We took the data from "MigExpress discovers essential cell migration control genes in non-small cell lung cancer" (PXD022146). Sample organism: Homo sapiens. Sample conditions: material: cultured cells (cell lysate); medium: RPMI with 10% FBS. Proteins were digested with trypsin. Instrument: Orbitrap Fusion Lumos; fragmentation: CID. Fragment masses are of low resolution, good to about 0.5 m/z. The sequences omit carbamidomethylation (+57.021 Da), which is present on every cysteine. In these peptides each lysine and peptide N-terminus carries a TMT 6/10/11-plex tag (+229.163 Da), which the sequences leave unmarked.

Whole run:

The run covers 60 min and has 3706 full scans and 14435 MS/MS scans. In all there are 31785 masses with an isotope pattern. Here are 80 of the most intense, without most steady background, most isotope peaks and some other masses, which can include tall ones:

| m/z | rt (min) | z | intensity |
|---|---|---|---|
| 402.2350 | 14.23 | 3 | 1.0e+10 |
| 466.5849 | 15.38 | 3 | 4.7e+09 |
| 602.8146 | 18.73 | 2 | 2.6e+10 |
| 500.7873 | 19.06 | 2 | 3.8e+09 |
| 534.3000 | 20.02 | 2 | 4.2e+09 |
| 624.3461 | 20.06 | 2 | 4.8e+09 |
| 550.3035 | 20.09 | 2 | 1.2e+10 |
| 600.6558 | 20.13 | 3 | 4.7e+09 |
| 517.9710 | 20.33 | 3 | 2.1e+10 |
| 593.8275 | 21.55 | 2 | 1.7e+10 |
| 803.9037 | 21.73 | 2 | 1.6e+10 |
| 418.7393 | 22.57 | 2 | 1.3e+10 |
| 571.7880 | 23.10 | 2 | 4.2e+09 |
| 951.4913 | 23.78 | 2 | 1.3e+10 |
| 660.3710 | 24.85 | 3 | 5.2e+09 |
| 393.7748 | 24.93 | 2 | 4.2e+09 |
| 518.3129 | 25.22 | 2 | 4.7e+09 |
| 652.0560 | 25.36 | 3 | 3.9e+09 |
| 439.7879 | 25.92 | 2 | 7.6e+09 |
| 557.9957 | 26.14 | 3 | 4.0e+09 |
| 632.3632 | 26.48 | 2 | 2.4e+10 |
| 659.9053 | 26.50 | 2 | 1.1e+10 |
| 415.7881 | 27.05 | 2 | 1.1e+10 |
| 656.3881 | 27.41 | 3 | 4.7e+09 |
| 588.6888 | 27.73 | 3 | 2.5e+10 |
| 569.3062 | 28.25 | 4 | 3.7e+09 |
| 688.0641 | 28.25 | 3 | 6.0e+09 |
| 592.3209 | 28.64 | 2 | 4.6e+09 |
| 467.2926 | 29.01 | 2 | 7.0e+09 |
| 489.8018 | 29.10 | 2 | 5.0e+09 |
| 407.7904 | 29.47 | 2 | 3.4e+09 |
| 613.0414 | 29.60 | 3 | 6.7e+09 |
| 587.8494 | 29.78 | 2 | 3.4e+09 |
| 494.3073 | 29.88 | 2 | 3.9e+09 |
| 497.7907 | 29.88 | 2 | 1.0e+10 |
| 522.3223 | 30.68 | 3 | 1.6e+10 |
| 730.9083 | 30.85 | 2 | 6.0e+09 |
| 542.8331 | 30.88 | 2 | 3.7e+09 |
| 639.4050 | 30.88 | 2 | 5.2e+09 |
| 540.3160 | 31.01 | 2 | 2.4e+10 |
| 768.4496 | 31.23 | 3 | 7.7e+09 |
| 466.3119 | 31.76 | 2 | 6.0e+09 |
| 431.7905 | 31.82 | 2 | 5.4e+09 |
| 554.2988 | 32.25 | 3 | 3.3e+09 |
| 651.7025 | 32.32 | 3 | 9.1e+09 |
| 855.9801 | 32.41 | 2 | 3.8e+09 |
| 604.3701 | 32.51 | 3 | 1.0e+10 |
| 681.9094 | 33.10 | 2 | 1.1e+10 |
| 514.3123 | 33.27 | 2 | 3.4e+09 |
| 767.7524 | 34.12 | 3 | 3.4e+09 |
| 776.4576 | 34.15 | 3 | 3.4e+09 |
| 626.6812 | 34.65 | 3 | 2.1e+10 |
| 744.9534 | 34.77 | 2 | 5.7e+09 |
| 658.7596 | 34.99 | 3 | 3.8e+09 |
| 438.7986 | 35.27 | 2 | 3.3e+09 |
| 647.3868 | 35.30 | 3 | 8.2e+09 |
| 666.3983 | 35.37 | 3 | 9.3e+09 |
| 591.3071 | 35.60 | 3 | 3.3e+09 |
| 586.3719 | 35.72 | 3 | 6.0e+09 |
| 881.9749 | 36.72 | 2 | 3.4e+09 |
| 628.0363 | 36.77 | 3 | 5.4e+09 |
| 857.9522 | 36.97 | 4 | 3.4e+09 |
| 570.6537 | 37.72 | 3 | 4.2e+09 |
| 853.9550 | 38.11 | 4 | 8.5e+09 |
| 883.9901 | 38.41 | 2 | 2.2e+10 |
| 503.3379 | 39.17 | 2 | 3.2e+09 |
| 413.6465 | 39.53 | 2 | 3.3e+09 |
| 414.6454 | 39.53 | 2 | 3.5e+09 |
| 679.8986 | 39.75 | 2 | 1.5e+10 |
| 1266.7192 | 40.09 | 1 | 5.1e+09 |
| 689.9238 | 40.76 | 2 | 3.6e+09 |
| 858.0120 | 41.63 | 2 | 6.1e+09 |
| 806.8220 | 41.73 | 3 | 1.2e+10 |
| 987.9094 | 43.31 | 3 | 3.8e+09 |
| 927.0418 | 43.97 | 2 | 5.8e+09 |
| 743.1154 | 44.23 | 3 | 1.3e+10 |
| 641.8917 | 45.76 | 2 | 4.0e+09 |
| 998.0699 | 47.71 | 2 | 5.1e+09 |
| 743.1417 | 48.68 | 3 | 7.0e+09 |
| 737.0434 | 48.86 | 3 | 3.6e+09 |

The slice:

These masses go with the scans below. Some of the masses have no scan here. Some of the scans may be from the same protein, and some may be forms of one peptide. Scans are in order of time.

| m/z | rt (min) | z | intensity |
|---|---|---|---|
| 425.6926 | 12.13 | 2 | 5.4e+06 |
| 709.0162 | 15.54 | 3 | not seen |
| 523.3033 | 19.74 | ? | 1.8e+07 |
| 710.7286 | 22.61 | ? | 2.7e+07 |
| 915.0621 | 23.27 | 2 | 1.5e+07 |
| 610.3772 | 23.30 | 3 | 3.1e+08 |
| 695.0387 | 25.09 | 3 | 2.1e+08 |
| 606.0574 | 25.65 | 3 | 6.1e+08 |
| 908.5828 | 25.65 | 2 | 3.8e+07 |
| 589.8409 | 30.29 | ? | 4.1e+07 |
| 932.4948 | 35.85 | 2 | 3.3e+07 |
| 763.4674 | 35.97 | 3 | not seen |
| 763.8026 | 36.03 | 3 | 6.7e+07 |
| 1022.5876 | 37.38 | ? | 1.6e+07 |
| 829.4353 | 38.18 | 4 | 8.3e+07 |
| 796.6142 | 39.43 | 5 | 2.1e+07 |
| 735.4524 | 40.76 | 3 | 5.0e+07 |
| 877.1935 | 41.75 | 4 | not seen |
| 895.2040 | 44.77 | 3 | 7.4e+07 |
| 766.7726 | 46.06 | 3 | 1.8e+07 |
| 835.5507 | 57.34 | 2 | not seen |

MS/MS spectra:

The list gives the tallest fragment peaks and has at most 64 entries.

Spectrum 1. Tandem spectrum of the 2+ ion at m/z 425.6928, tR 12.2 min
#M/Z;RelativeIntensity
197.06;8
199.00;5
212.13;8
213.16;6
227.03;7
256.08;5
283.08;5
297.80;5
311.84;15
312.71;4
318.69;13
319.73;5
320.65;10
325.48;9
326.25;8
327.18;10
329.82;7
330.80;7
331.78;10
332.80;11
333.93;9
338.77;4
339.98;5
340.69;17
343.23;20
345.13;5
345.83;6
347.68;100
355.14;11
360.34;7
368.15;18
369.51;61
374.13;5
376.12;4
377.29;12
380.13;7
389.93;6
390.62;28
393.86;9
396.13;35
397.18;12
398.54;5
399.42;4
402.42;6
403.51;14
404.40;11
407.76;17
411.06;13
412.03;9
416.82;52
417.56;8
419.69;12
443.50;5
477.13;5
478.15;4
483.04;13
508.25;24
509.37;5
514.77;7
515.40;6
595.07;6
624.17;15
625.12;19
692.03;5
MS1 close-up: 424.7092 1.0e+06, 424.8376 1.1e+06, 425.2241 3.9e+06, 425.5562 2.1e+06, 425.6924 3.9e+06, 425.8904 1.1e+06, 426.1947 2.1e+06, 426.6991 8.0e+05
Putative peptide: unknown

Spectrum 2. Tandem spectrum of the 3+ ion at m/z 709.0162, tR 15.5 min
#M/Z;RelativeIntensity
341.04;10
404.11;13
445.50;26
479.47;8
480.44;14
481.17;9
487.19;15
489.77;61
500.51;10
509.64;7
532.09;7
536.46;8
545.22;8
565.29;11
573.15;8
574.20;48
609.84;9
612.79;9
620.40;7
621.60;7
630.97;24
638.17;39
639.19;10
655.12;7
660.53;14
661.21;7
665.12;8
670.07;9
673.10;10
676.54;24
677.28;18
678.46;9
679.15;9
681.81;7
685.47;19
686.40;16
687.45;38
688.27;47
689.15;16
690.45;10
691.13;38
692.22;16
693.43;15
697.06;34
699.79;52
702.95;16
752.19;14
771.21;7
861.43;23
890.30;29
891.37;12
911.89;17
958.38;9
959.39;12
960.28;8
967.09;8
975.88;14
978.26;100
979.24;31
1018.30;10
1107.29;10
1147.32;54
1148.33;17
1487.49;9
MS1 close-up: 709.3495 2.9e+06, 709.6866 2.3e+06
Putative peptide: SVASGGW(ox)QEPENPHTQR
Confidence: 0.90
Close rivals: none found
From: Dynactin subunit 4 (DCTN4, Q9UJW0)
Fragment annotation:
* 404.11 = y(3)
* 487.19 = b(3)
* 489.77 = y(8)++
* 509.64 = b(8)++
* 545.22 = y(9)-H2O++
* 565.29 = b(9)-H2O++
* 574.20 = b(4) or b(9)++
* 638.17 = y(5)
* 639.19 = y(5) M+1
* 687.45 = b(11)++
* 688.27 = b(6)
* 689.15 = b(6) M+1
* 702.95 = prec-H2O+++
* 752.19 = y(6)
* 861.43 = b(14)++
* 890.30 = b(7)
* 891.37 = b(7) M+1
* 911.89 = b(15)++
* 975.88 = b(16)++
* 978.26 = y(8)
* 979.24 = y(8) M+1
* 1018.30 = b(8)
* 1107.29 = y(9)
* 1147.32 = b(9)
* 1148.33 = b(9) M+1
* 1487.49 = b(12)

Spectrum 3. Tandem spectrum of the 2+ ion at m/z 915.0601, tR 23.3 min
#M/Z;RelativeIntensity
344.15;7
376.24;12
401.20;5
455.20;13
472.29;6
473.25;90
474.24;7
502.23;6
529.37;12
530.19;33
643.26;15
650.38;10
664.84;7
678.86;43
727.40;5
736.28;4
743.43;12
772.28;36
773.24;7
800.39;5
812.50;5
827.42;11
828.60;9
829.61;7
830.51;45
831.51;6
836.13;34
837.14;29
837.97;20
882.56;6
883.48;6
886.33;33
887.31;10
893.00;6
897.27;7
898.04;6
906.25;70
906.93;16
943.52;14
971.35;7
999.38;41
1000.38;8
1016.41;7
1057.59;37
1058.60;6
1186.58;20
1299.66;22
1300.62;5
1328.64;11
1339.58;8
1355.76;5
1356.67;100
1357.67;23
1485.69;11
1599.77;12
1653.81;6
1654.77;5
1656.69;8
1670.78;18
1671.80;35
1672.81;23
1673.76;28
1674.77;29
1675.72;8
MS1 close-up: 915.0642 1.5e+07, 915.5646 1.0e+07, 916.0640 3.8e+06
Putative peptide: NGELENIKPK
Confidence: 0.99
Close rivals: none found
From: Platelet-activating factor acetylhydrolase IB subunit alpha2 (PAFAH1B2, P68402)
Fragment annotation:
* 344.15 = b(1)
* 376.24 = y(1)
* 401.20 = b(2)
* 455.20 = y(2)-H2O
* 473.25 = y(2)
* 474.24 = y(2) M+1
* 502.23 = a(3)
* 529.37 = y(5)++
* 530.19 = b(3)
* 643.26 = b(4)
* 650.38 = y(7)++
* 678.86 = b(8)++
* 727.40 = b(9)++
* 743.43 = y(9)++
* 772.28 = b(5)
* 773.24 = b(5) M+1
* 812.50 = y(3)-H2O
* 830.51 = y(3)
* 831.51 = y(3) M+1
* 886.33 = b(6)
* 887.31 = b(6) M+1
* 906.25 = prec-H2O++
* 906.93 = prec-NH3++
* 943.52 = y(4)
* 971.35 = a(7)
* 999.38 = b(7)
* 1000.38 = b(7) M+1
* 1057.59 = y(5)
* 1058.60 = y(5) M+1
* 1186.58 = y(6)
* 1299.66 = y(7)
* 1300.62 = y(7) M+1
* 1328.64 = a(8)
* 1339.58 = b(8)-NH3
* 1356.67 = b(8)
* 1357.67 = b(8) M+1
* 1485.69 = y(9)

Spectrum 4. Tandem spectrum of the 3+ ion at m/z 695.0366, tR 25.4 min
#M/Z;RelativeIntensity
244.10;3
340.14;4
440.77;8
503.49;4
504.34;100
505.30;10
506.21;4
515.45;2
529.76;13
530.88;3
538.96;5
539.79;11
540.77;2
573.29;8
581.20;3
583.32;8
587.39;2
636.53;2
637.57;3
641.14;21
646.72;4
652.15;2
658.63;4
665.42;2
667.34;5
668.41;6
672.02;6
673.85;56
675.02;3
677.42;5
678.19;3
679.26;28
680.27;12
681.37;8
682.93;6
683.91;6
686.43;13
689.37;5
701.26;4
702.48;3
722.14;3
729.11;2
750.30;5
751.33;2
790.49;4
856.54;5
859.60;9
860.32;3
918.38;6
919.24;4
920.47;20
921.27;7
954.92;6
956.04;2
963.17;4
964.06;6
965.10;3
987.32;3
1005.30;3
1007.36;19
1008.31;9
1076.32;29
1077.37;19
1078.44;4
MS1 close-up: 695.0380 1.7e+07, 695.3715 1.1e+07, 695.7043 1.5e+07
Putative peptide: unknown

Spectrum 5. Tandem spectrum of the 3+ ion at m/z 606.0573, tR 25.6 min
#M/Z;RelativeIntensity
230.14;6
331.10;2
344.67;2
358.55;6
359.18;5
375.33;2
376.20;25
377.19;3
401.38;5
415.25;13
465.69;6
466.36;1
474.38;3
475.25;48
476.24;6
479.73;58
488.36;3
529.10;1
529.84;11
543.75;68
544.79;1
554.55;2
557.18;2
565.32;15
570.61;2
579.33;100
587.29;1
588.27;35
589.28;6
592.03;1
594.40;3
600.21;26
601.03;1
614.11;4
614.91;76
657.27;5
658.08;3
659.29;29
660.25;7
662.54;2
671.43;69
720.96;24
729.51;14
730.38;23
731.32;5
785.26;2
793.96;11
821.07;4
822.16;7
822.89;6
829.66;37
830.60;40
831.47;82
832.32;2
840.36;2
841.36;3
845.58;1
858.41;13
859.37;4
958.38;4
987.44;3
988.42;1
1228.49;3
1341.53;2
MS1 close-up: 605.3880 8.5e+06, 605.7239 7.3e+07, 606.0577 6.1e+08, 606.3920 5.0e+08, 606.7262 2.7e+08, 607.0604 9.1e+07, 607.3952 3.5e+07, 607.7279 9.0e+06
Putative peptide: EKLEQAAIVK
Confidence: 0.99
Close rivals: none found
From: Peptidyl-prolyl cis-trans isomerase FKBP5 (FKBP5, Q13451)
Fragment annotation:
* 331.10 = a(1)
* 358.55 = b(2)++
* 376.20 = y(1)
* 377.19 = y(1) M+1
* 415.25 = b(3)++
* 475.25 = y(2)
* 476.24 = y(2) M+1
* 479.73 = b(4)++
* 543.75 = b(5)++
* 579.33 = b(6)++
* 588.27 = y(3)
* 589.28 = y(3) M+1
* 600.21 = prec-H2O+++
* 614.91 = b(7)++
* 659.29 = y(4)
* 660.25 = y(4) M+1
* 671.43 = b(8)++
* 720.96 = b(9)++
* 729.51 = y(9)++
* 730.38 = y(5)
* 731.32 = y(5) M+1
* 858.41 = y(6)
* 859.37 = y(6) M+1
* 958.38 = b(4)
* 987.44 = y(7)
* 988.42 = y(7) M+1
* 1228.49 = b(7)

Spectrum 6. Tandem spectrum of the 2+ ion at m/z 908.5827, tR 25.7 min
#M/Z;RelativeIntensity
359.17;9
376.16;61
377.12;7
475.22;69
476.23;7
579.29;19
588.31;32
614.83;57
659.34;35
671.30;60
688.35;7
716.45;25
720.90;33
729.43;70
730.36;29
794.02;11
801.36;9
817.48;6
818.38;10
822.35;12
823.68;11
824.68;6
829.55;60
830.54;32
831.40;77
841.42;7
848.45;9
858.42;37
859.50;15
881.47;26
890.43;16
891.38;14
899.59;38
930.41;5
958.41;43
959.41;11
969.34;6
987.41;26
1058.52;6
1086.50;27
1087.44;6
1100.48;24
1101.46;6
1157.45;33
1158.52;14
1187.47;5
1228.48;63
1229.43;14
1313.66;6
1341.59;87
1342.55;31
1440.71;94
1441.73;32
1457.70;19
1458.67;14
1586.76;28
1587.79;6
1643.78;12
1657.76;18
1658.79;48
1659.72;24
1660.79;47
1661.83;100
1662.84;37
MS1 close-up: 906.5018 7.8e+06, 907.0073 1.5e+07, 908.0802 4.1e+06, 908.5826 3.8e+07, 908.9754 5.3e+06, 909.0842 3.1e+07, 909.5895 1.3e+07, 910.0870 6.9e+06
Same neutral mass as scan 5, at another charge and at about the same time. The peaks in common include scan 5's y(1), y(2), y(3), y(4), y(5), y(6), y(7) and y(9)++.
Putative peptide: EKLEQAAIVK
Confidence: 0.99
Close rivals: none found
From: Peptidyl-prolyl cis-trans isomerase FKBP5 (FKBP5, Q13451)
Fragment annotation:
* 359.17 = b(1) or y(1)-NH3
* 376.16 = y(1)
* 377.12 = y(1) M+1
* 475.22 = y(2)
* 476.23 = y(2) M+1
* 579.29 = b(6)++
* 588.31 = y(3)
* 614.83 = b(7)++
* 659.34 = y(4)
* 671.30 = b(8)++
* 688.35 = a(2)
* 716.45 = b(2)
* 720.90 = b(9)++
* 729.43 = y(9)++
* 730.36 = y(5)
* 801.36 = a(3)
* 829.55 = b(3)
* 830.54 = b(3) M+1
* 841.42 = y(6)-NH3
* 858.42 = y(6)
* 859.50 = y(6) M+1
* 899.59 = prec-H2O++
* 930.41 = a(4)
* 958.41 = b(4)
* 959.41 = b(4) M+1
* 969.34 = y(7)-H2O
* 987.41 = y(7)
* 1058.52 = a(5)
* 1086.50 = b(5)
* 1087.44 = b(5) M+1
* 1100.48 = y(8)
* 1101.46 = y(8) M+1
* 1157.45 = b(6)
* 1158.52 = b(6) M+1
* 1228.48 = b(7)
* 1229.43 = b(7) M+1
* 1313.66 = a(8)
* 1341.59 = b(8)
* 1342.55 = b(8) M+1
* 1440.71 = b(9)
* 1441.73 = b(9) M+1
* 1457.70 = y(9)
* 1458.67 = y(9) M+1

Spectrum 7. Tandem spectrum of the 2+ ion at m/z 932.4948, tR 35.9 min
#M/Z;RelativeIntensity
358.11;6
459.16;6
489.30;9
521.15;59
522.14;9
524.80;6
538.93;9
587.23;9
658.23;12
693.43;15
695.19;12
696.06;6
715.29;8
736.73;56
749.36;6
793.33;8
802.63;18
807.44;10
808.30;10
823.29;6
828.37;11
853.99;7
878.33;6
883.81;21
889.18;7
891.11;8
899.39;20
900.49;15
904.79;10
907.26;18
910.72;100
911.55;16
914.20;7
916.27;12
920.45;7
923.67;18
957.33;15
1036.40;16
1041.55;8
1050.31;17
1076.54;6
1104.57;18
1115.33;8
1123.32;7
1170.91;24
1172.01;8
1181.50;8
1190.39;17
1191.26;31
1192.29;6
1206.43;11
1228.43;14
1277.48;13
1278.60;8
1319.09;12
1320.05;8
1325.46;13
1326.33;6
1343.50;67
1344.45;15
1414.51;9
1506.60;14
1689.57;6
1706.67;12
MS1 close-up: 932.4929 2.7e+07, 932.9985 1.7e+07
Putative peptide: QTQAGLESAIDAFQR
Confidence: 0.99
Close rivals: none found
From: Rhophilin-2 (RHPN2, Q8IUC4)
Fragment annotation:
* 358.11 = b(1)
* 459.16 = b(2)
* 521.15 = y(4)
* 522.14 = y(4) M+1
* 587.23 = b(3)
* 658.23 = b(4)
* 715.29 = b(5)
* 749.36 = y(6)
* 828.37 = b(6)
* 889.18 = y(8)-H2O
* 907.26 = y(8)
* 923.67 = prec-H2O++
* 957.33 = b(7)
* 1036.40 = y(9)
* 1115.33 = b(9)
* 1206.43 = y(11)
* 1228.43 = b(10)
* 1277.48 = y(12)
* 1278.60 = y(12) M+1
* 1325.46 = b(11)-H2O
* 1326.33 = b(11)-H2O M+1
* 1343.50 = b(11)
* 1344.45 = b(11) M+1
* 1414.51 = b(12)
* 1506.60 = y(14)
* 1689.57 = b(14)

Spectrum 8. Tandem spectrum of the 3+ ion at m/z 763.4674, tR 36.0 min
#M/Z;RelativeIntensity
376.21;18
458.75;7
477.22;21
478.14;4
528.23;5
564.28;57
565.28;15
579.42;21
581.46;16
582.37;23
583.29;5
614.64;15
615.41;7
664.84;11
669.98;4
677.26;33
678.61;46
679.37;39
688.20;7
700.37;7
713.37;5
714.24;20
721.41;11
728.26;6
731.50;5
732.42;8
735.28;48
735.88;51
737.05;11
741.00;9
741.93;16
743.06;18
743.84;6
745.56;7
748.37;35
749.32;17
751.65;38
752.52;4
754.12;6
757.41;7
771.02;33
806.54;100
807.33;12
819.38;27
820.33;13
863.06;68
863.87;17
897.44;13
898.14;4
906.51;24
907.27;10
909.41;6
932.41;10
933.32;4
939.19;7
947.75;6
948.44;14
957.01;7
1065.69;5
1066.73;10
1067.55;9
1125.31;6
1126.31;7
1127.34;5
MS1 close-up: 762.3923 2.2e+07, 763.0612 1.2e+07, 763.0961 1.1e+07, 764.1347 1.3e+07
Putative peptide: EKAELQAQLAALSTK
Confidence: 0.99
Close rivals: none found
From: Golgin subfamily A member 3 (GOLGA3, Q08378)
Fragment annotation:
* 376.21 = y(1)
* 477.22 = y(2)
* 478.14 = y(2) M+1
* 564.28 = y(3)
* 565.28 = y(3) M+1
* 579.42 = b(6)++
* 614.64 = b(7)++
* 677.26 = y(4)
* 678.61 = b(8)++
* 735.88 = b(9)++
* 748.37 = y(5)
* 749.32 = y(5) M+1
* 751.65 = y(12)++
* 771.02 = b(10)++
* 806.54 = b(11)++
* 819.38 = y(6)
* 820.33 = y(6) M+1
* 863.06 = b(12)++
* 897.44 = b(13)-H2O++
* 906.51 = b(13)++
* 932.41 = y(7)
* 933.32 = y(7) M+1
* 948.44 = b(14)-NH3++ or b(14)-H2O++

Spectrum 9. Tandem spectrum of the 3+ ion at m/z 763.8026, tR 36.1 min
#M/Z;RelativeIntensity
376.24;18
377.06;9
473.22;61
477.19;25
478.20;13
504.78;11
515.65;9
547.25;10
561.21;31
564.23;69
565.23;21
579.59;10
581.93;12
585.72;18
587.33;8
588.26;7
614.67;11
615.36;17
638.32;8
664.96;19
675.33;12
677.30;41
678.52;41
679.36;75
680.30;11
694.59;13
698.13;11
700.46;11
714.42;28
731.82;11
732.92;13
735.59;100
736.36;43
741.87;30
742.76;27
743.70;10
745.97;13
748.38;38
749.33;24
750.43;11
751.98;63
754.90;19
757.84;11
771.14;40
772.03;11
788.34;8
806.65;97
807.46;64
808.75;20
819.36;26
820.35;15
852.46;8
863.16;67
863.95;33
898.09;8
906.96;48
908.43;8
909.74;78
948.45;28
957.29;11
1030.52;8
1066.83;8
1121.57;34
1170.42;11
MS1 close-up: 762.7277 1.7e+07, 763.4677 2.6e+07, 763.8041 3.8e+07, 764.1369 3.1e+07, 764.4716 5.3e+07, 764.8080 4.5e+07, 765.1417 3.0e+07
Putative peptide: EKAELQAQLAALSTK with an M+1 precursor
Confidence: 0.98
Close rivals: none found
From: Golgin subfamily A member 3 (GOLGA3, Q08378)
Fragment annotation:
* 376.24 = y(1)
* 477.19 = y(2)
* 547.25 = y(3)-NH3
* 564.23 = y(3)
* 565.23 = y(3) M+1
* 614.67 = b(7)++
* 677.30 = y(4)
* 679.36 = b(8)++
* 735.59 = b(9)++
* 748.38 = y(5)
* 771.14 = b(10)++
* 806.65 = b(11)++
* 819.36 = y(6)
* 820.35 = y(6) M+1
* 863.16 = b(12)++
* 906.96 = b(13)++

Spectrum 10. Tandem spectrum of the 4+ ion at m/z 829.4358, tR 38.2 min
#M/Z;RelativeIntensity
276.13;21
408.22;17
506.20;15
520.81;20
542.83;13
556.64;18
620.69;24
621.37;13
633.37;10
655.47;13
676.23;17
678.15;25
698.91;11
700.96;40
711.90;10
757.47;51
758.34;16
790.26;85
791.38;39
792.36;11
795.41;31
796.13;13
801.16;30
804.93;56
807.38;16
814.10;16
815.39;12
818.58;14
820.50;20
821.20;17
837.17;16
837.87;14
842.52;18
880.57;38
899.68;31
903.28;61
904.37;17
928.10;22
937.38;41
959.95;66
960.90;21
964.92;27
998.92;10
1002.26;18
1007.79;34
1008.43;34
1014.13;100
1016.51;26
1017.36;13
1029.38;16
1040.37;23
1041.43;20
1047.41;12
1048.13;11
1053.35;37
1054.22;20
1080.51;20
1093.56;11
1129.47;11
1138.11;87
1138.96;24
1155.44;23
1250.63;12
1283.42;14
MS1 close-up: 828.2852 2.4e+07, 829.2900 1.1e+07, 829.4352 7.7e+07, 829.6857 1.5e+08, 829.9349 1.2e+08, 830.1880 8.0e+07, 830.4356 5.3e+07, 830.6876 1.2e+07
Putative peptide: EVKPTVQCICMNLQDHLNGLTETR
Confidence: 0.99
Close rivals: none found
From: Fructose-2,6-bisphosphatase TIGAR (TIGAR, Q9NQ88)
Fragment annotation:
* 276.13 = y(2)
* 408.22 = b(3)++
* 506.20 = y(4)
* 520.81 = y(9)++
* 556.64 = b(6)++
* 620.69 = b(7)++
* 676.23 = y(6)
* 698.91 = y(12)++
* 700.96 = b(8)++
* 757.47 = b(9)++
* 790.26 = y(7)
* 791.38 = y(7) M+1
* 804.93 = b(16)+++
* 815.39 = b(3)
* 821.20 = y(14)++
* 842.52 = b(17)+++
* 880.57 = b(18)+++
* 899.68 = b(19)+++
* 903.28 = y(8)
* 904.37 = y(8) M+1
* 937.38 = b(20)+++
* 959.95 = b(12)++
* 1014.13 = b(22)+++
* 1016.51 = b(13)++
* 1040.37 = y(9)
* 1080.51 = b(14)++
* 1138.11 = b(15)++
* 1155.44 = y(10)
* 1250.63 = y(21)++
* 1283.42 = y(11)

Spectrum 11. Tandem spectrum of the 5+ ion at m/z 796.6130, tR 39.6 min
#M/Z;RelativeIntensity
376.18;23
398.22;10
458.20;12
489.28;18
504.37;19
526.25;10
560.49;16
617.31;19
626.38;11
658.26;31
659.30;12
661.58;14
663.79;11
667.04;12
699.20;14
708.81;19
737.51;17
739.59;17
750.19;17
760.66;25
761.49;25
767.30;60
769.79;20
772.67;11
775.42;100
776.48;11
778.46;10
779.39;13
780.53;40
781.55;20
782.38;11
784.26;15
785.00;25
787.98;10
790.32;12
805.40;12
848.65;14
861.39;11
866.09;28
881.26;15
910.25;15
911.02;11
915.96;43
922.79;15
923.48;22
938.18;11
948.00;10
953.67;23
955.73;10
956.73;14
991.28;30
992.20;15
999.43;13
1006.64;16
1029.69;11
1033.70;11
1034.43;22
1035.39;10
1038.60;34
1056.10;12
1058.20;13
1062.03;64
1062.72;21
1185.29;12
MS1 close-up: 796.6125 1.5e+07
Putative peptide: LDSLHPDLIYNVSWNHN(deam)GSLFCSACKDK
Confidence: 0.50
Close rivals: LDSLHPDLIYNVSWNHNGSLFCSACKDK with an M+1 precursor 0.25; LDSLHPDLIYNVSWN(deam)HNGSLFCSACKDK 0.15
From: Coronin-1B (CORO1B, Q9BR76)
Fragment annotation (top candidate):
* 376.18 = y(1)
* 398.22 = b(5)++
* 458.20 = b(2)
* 504.37 = b(7)++
* 617.31 = b(9)++
* 658.26 = b(4)
* 659.30 = b(4) M+1
* 805.40 = b(12)++
* 848.65 = y(3)

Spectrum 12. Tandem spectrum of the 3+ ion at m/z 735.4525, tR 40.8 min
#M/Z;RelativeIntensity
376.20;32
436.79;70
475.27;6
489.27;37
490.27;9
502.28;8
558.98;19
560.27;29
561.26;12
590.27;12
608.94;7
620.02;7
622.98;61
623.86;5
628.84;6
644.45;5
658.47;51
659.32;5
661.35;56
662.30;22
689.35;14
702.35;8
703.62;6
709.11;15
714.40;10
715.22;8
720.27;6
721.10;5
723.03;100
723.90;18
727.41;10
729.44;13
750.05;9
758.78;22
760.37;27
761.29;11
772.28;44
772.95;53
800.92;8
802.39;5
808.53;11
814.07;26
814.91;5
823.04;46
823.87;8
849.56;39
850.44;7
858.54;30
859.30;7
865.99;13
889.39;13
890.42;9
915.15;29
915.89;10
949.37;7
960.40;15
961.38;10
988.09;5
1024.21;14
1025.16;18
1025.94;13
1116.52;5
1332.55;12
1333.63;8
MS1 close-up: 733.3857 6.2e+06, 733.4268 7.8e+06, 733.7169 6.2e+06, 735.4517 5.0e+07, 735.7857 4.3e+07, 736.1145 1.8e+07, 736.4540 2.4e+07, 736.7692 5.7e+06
Putative peptide: GKIDMLQAEVTALK
Confidence: 0.99
Close rivals: none found
From: Guanine nucleotide exchange factor for Rab-3A (RAB3IL1, Q8TBN0)
Fragment annotation:
* 376.20 = y(1)
* 436.79 = b(4)++
* 489.27 = y(2)
* 490.27 = y(2) M+1
* 502.28 = b(5)++
* 558.98 = b(6)++
* 560.27 = y(3)
* 561.26 = y(3) M+1
* 622.98 = b(7)++
* 644.45 = b(2)
* 658.47 = b(8)++
* 661.35 = y(4)
* 662.30 = y(4) M+1
* 714.40 = b(9)-NH3++ or b(9)-H2O++
* 723.03 = b(9)++
* 760.37 = y(5)
* 761.29 = y(5) M+1
* 772.28 = b(10)++
* 814.07 = b(11)-H2O++
* 823.04 = b(11)++
* 849.56 = b(12)-H2O++
* 858.54 = b(12)++
* 889.39 = y(6)
* 890.42 = y(6) M+1
* 915.15 = b(13)++
* 960.40 = y(7)
* 961.38 = y(7) M+1
* 1116.52 = b(6)
* 1332.55 = y(10)
* 1333.63 = y(10) M+1

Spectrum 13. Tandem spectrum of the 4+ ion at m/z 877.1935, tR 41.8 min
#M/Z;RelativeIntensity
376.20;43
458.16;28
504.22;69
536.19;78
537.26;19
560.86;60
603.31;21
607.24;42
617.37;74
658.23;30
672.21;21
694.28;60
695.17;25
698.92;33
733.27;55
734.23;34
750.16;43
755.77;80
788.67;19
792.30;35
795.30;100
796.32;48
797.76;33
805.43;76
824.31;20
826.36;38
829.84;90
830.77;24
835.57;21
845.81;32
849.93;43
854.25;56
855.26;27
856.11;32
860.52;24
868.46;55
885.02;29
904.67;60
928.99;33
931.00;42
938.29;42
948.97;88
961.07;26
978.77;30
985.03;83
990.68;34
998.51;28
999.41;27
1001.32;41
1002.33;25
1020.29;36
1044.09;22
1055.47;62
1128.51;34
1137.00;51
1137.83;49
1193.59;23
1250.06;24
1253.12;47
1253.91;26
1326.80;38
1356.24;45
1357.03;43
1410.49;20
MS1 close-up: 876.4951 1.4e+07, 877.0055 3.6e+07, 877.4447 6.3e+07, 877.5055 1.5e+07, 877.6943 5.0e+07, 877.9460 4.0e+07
Putative peptide: LDSLHPDLIYNVSWNHNGSLFCSACK
Confidence: 0.99
Close rivals: none found
From: Coronin-1B (CORO1B, Q9BR76)
Fragment annotation:
* 376.20 = y(1)
* 458.16 = b(2)
* 504.22 = b(7)++
* 536.19 = y(2)
* 537.26 = y(2) M+1
* 560.86 = b(8)++
* 607.24 = y(3)
* 617.37 = b(9)++
* 658.23 = b(4)
* 694.28 = y(4)
* 695.17 = y(4) M+1
* 698.92 = b(10)++
* 755.77 = b(11)++ or y(11)++
* 795.30 = b(5)
* 796.32 = b(5) M+1
* 805.43 = b(12)++
* 854.25 = y(5)
* 855.26 = y(5) M+1
* 885.02 = b(21)+++
* 938.29 = b(22)+++
* 948.97 = y(14)++
* 998.51 = y(15)++
* 1001.32 = y(6)
* 1002.33 = y(6) M+1
* 1044.09 = b(25)+++
* 1055.47 = y(16)++
* 1137.00 = y(17)++
* 1193.59 = y(18)++
* 1250.06 = y(19)++
* 1253.12 = b(20)++
* 1326.80 = b(21)++
* 1356.24 = y(21)++

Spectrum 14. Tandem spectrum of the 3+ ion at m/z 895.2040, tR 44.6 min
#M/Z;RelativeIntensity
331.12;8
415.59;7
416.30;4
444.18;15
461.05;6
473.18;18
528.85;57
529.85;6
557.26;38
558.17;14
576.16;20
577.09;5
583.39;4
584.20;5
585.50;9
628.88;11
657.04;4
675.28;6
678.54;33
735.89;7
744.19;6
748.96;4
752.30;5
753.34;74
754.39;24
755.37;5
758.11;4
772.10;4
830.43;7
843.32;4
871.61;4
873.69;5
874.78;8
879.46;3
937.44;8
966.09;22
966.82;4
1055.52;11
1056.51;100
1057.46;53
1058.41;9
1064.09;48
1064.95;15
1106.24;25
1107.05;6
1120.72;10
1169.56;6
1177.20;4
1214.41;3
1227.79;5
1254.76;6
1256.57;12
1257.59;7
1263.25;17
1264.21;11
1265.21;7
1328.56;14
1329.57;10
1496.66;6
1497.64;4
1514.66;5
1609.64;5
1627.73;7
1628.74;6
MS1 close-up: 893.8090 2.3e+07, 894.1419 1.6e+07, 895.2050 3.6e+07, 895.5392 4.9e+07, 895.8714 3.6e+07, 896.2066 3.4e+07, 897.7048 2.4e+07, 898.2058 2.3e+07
Putative peptide: TLLPVPSFEDVSIPEKPK
Confidence: 0.99
Close rivals: none found
From: Large ribosomal subunit protein uL16m (MRPL16, Q9NX20)
Fragment annotation:
* 331.12 = b(1)
* 415.59 = y(3)++
* 444.18 = b(2)
* 473.18 = y(2)
* 528.85 = y(5)++
* 557.26 = b(3)
* 558.17 = b(3) M+1
* 585.50 = y(6)++
* 628.88 = y(7)++
* 678.54 = y(8)++
* 735.89 = y(9)++
* 748.96 = b(12)-H2O++
* 753.34 = b(5)
* 754.39 = b(5) M+1
* 830.43 = y(3)
* 937.44 = b(7)
* 966.09 = y(13)++
* 1055.52 = y(15)-NH3++ or y(15)-H2O++
* 1056.51 = y(5)
* 1057.46 = y(5) M+1
* 1064.09 = y(15)++
* 1106.24 = b(16)++
* 1120.72 = y(16)++
* 1169.56 = y(6)
* 1177.20 = y(17)++
* 1256.57 = y(7)
* 1257.59 = y(7) M+1
* 1328.56 = b(10)
* 1329.57 = b(10) M+1
* 1496.66 = b(12)-H2O
* 1497.64 = b(12)-H2O M+1
* 1514.66 = b(12)
* 1627.73 = b(13)
* 1628.74 = b(13) M+1

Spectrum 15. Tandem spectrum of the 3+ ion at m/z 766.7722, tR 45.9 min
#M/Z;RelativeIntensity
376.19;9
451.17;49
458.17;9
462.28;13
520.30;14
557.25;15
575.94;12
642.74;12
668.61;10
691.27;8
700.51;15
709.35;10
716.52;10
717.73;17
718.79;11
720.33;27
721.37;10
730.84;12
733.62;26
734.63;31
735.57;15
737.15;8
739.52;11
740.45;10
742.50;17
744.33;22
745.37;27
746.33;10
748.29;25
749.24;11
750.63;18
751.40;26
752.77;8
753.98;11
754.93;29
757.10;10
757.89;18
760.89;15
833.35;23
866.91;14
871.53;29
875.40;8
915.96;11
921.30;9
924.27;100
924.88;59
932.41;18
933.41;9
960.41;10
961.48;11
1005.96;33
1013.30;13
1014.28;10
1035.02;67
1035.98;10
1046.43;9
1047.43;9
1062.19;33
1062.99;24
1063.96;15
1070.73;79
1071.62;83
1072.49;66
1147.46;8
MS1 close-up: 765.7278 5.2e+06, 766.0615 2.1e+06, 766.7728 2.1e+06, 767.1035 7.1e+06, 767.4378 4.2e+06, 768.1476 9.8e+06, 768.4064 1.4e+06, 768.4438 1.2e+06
Putative peptide: PMVYLVNLSEKDYIR
Confidence: 0.99
Close rivals: none found
From: Obg-like ATPase 1 (OLA1, Q9NTK5)
Fragment annotation:
* 451.17 = y(3)
* 458.17 = b(2)
* 557.25 = b(3)
* 720.33 = b(4)
* 721.37 = b(4) M+1
* 733.62 = y(10)++
* 760.89 = prec-H2O+++
* 833.35 = b(5)
* 866.91 = b(11)++
* 871.53 = y(12)++
* 921.30 = y(13)++
* 924.27 = b(12)++
* 932.41 = b(6)
* 933.41 = b(6) M+1
* 1005.96 = b(13)++
* 1046.43 = b(7)

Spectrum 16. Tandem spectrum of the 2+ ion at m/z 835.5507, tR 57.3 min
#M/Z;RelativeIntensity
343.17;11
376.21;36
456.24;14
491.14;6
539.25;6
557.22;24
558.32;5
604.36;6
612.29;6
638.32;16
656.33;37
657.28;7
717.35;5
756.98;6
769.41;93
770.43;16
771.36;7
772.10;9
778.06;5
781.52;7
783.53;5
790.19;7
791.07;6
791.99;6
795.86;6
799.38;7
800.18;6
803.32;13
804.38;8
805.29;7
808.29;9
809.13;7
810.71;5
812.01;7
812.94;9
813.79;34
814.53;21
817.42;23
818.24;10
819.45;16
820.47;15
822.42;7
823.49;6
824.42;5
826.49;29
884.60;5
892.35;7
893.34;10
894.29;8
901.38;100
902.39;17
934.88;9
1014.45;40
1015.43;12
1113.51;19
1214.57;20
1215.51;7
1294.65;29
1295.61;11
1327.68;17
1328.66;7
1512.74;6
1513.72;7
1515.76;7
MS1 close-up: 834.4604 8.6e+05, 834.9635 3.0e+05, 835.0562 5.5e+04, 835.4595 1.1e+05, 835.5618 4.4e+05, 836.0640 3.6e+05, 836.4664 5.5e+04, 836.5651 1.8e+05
Putative peptide: LLTVLPSLLDK
Confidence: 0.99
Close rivals: none found
From: Coiled-coil alpha-helical rod protein 1 (CCHCR1, Q8TD31)
Fragment annotation:
* 343.17 = b(1)
* 376.21 = y(1)
* 456.24 = b(2)
* 491.14 = y(2)
* 539.25 = b(3)-H2O
* 557.22 = b(3)
* 558.32 = b(3) M+1
* 604.36 = y(3)
* 638.32 = b(4)-H2O
* 656.33 = b(4)
* 657.28 = b(4) M+1
* 717.35 = y(4)
* 769.41 = b(5)
* 770.43 = b(5) M+1
* 804.38 = y(5)
* 826.49 = prec-H2O++
* 901.38 = y(6)
* 902.39 = y(6) M+1
* 1014.45 = y(7)
* 1015.43 = y(7) M+1
* 1113.51 = y(8)
* 1214.57 = y(9)
* 1215.51 = y(9) M+1
* 1294.65 = b(10)
* 1295.61 = b(10) M+1
* 1327.68 = y(10)
* 1328.66 = y(10) M+1

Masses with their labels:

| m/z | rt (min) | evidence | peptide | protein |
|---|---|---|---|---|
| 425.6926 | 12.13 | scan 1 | unlabelled | - |
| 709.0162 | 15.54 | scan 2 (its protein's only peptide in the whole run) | SVASGGW(ox)QEPENPHTQR | DCTN4 (rests on one peptide) |
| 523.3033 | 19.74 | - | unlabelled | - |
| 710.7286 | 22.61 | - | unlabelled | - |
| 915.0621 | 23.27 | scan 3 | NGELENIKPK | PAFAH1B2 |
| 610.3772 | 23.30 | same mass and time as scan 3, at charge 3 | NGELENIKPK | PAFAH1B2 |
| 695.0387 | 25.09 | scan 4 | unlabelled | - |
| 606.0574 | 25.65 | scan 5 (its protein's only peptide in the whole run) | EKLEQAAIVK | FKBP5 (rests on one peptide) |
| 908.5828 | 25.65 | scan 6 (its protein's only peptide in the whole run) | EKLEQAAIVK | FKBP5 (rests on one peptide) |
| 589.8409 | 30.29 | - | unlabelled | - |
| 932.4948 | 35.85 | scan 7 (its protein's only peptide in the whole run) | QTQAGLESAIDAFQR | RHPN2 (rests on one peptide) |
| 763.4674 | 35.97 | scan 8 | EKAELQAQLAALSTK | GOLGA3 |
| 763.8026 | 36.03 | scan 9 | EKAELQAQLAALSTK with an M+1 precursor | GOLGA3 |
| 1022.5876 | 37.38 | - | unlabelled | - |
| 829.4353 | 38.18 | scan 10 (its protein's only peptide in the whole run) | EVKPTVQCICMNLQDHLNGLTETR | TIGAR (rests on one peptide) |
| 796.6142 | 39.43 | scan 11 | LDSLHPDLIYNVSWNHN(deam)GSLFCSACKDK (modification uncertain) | CORO1B |
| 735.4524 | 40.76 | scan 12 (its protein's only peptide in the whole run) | GKIDMLQAEVTALK | RAB3IL1 (rests on one peptide) |
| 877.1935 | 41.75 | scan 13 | LDSLHPDLIYNVSWNHNGSLFCSACK | CORO1B |
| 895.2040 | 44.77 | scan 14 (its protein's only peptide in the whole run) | TLLPVPSFEDVSIPEKPK | MRPL16 (rests on one peptide) |
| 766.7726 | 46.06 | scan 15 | PMVYLVNLSEKDYIR | OLA1 |
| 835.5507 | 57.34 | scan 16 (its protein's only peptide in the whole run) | LLTVLPSLLDK | CCHCR1 (rests on one peptide) |

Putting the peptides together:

- Scans 11 and 13: 2 peptides of Coronin-1B (CORO1B, Q9BR76). These scans cover residues 171-198 of its 489 residues.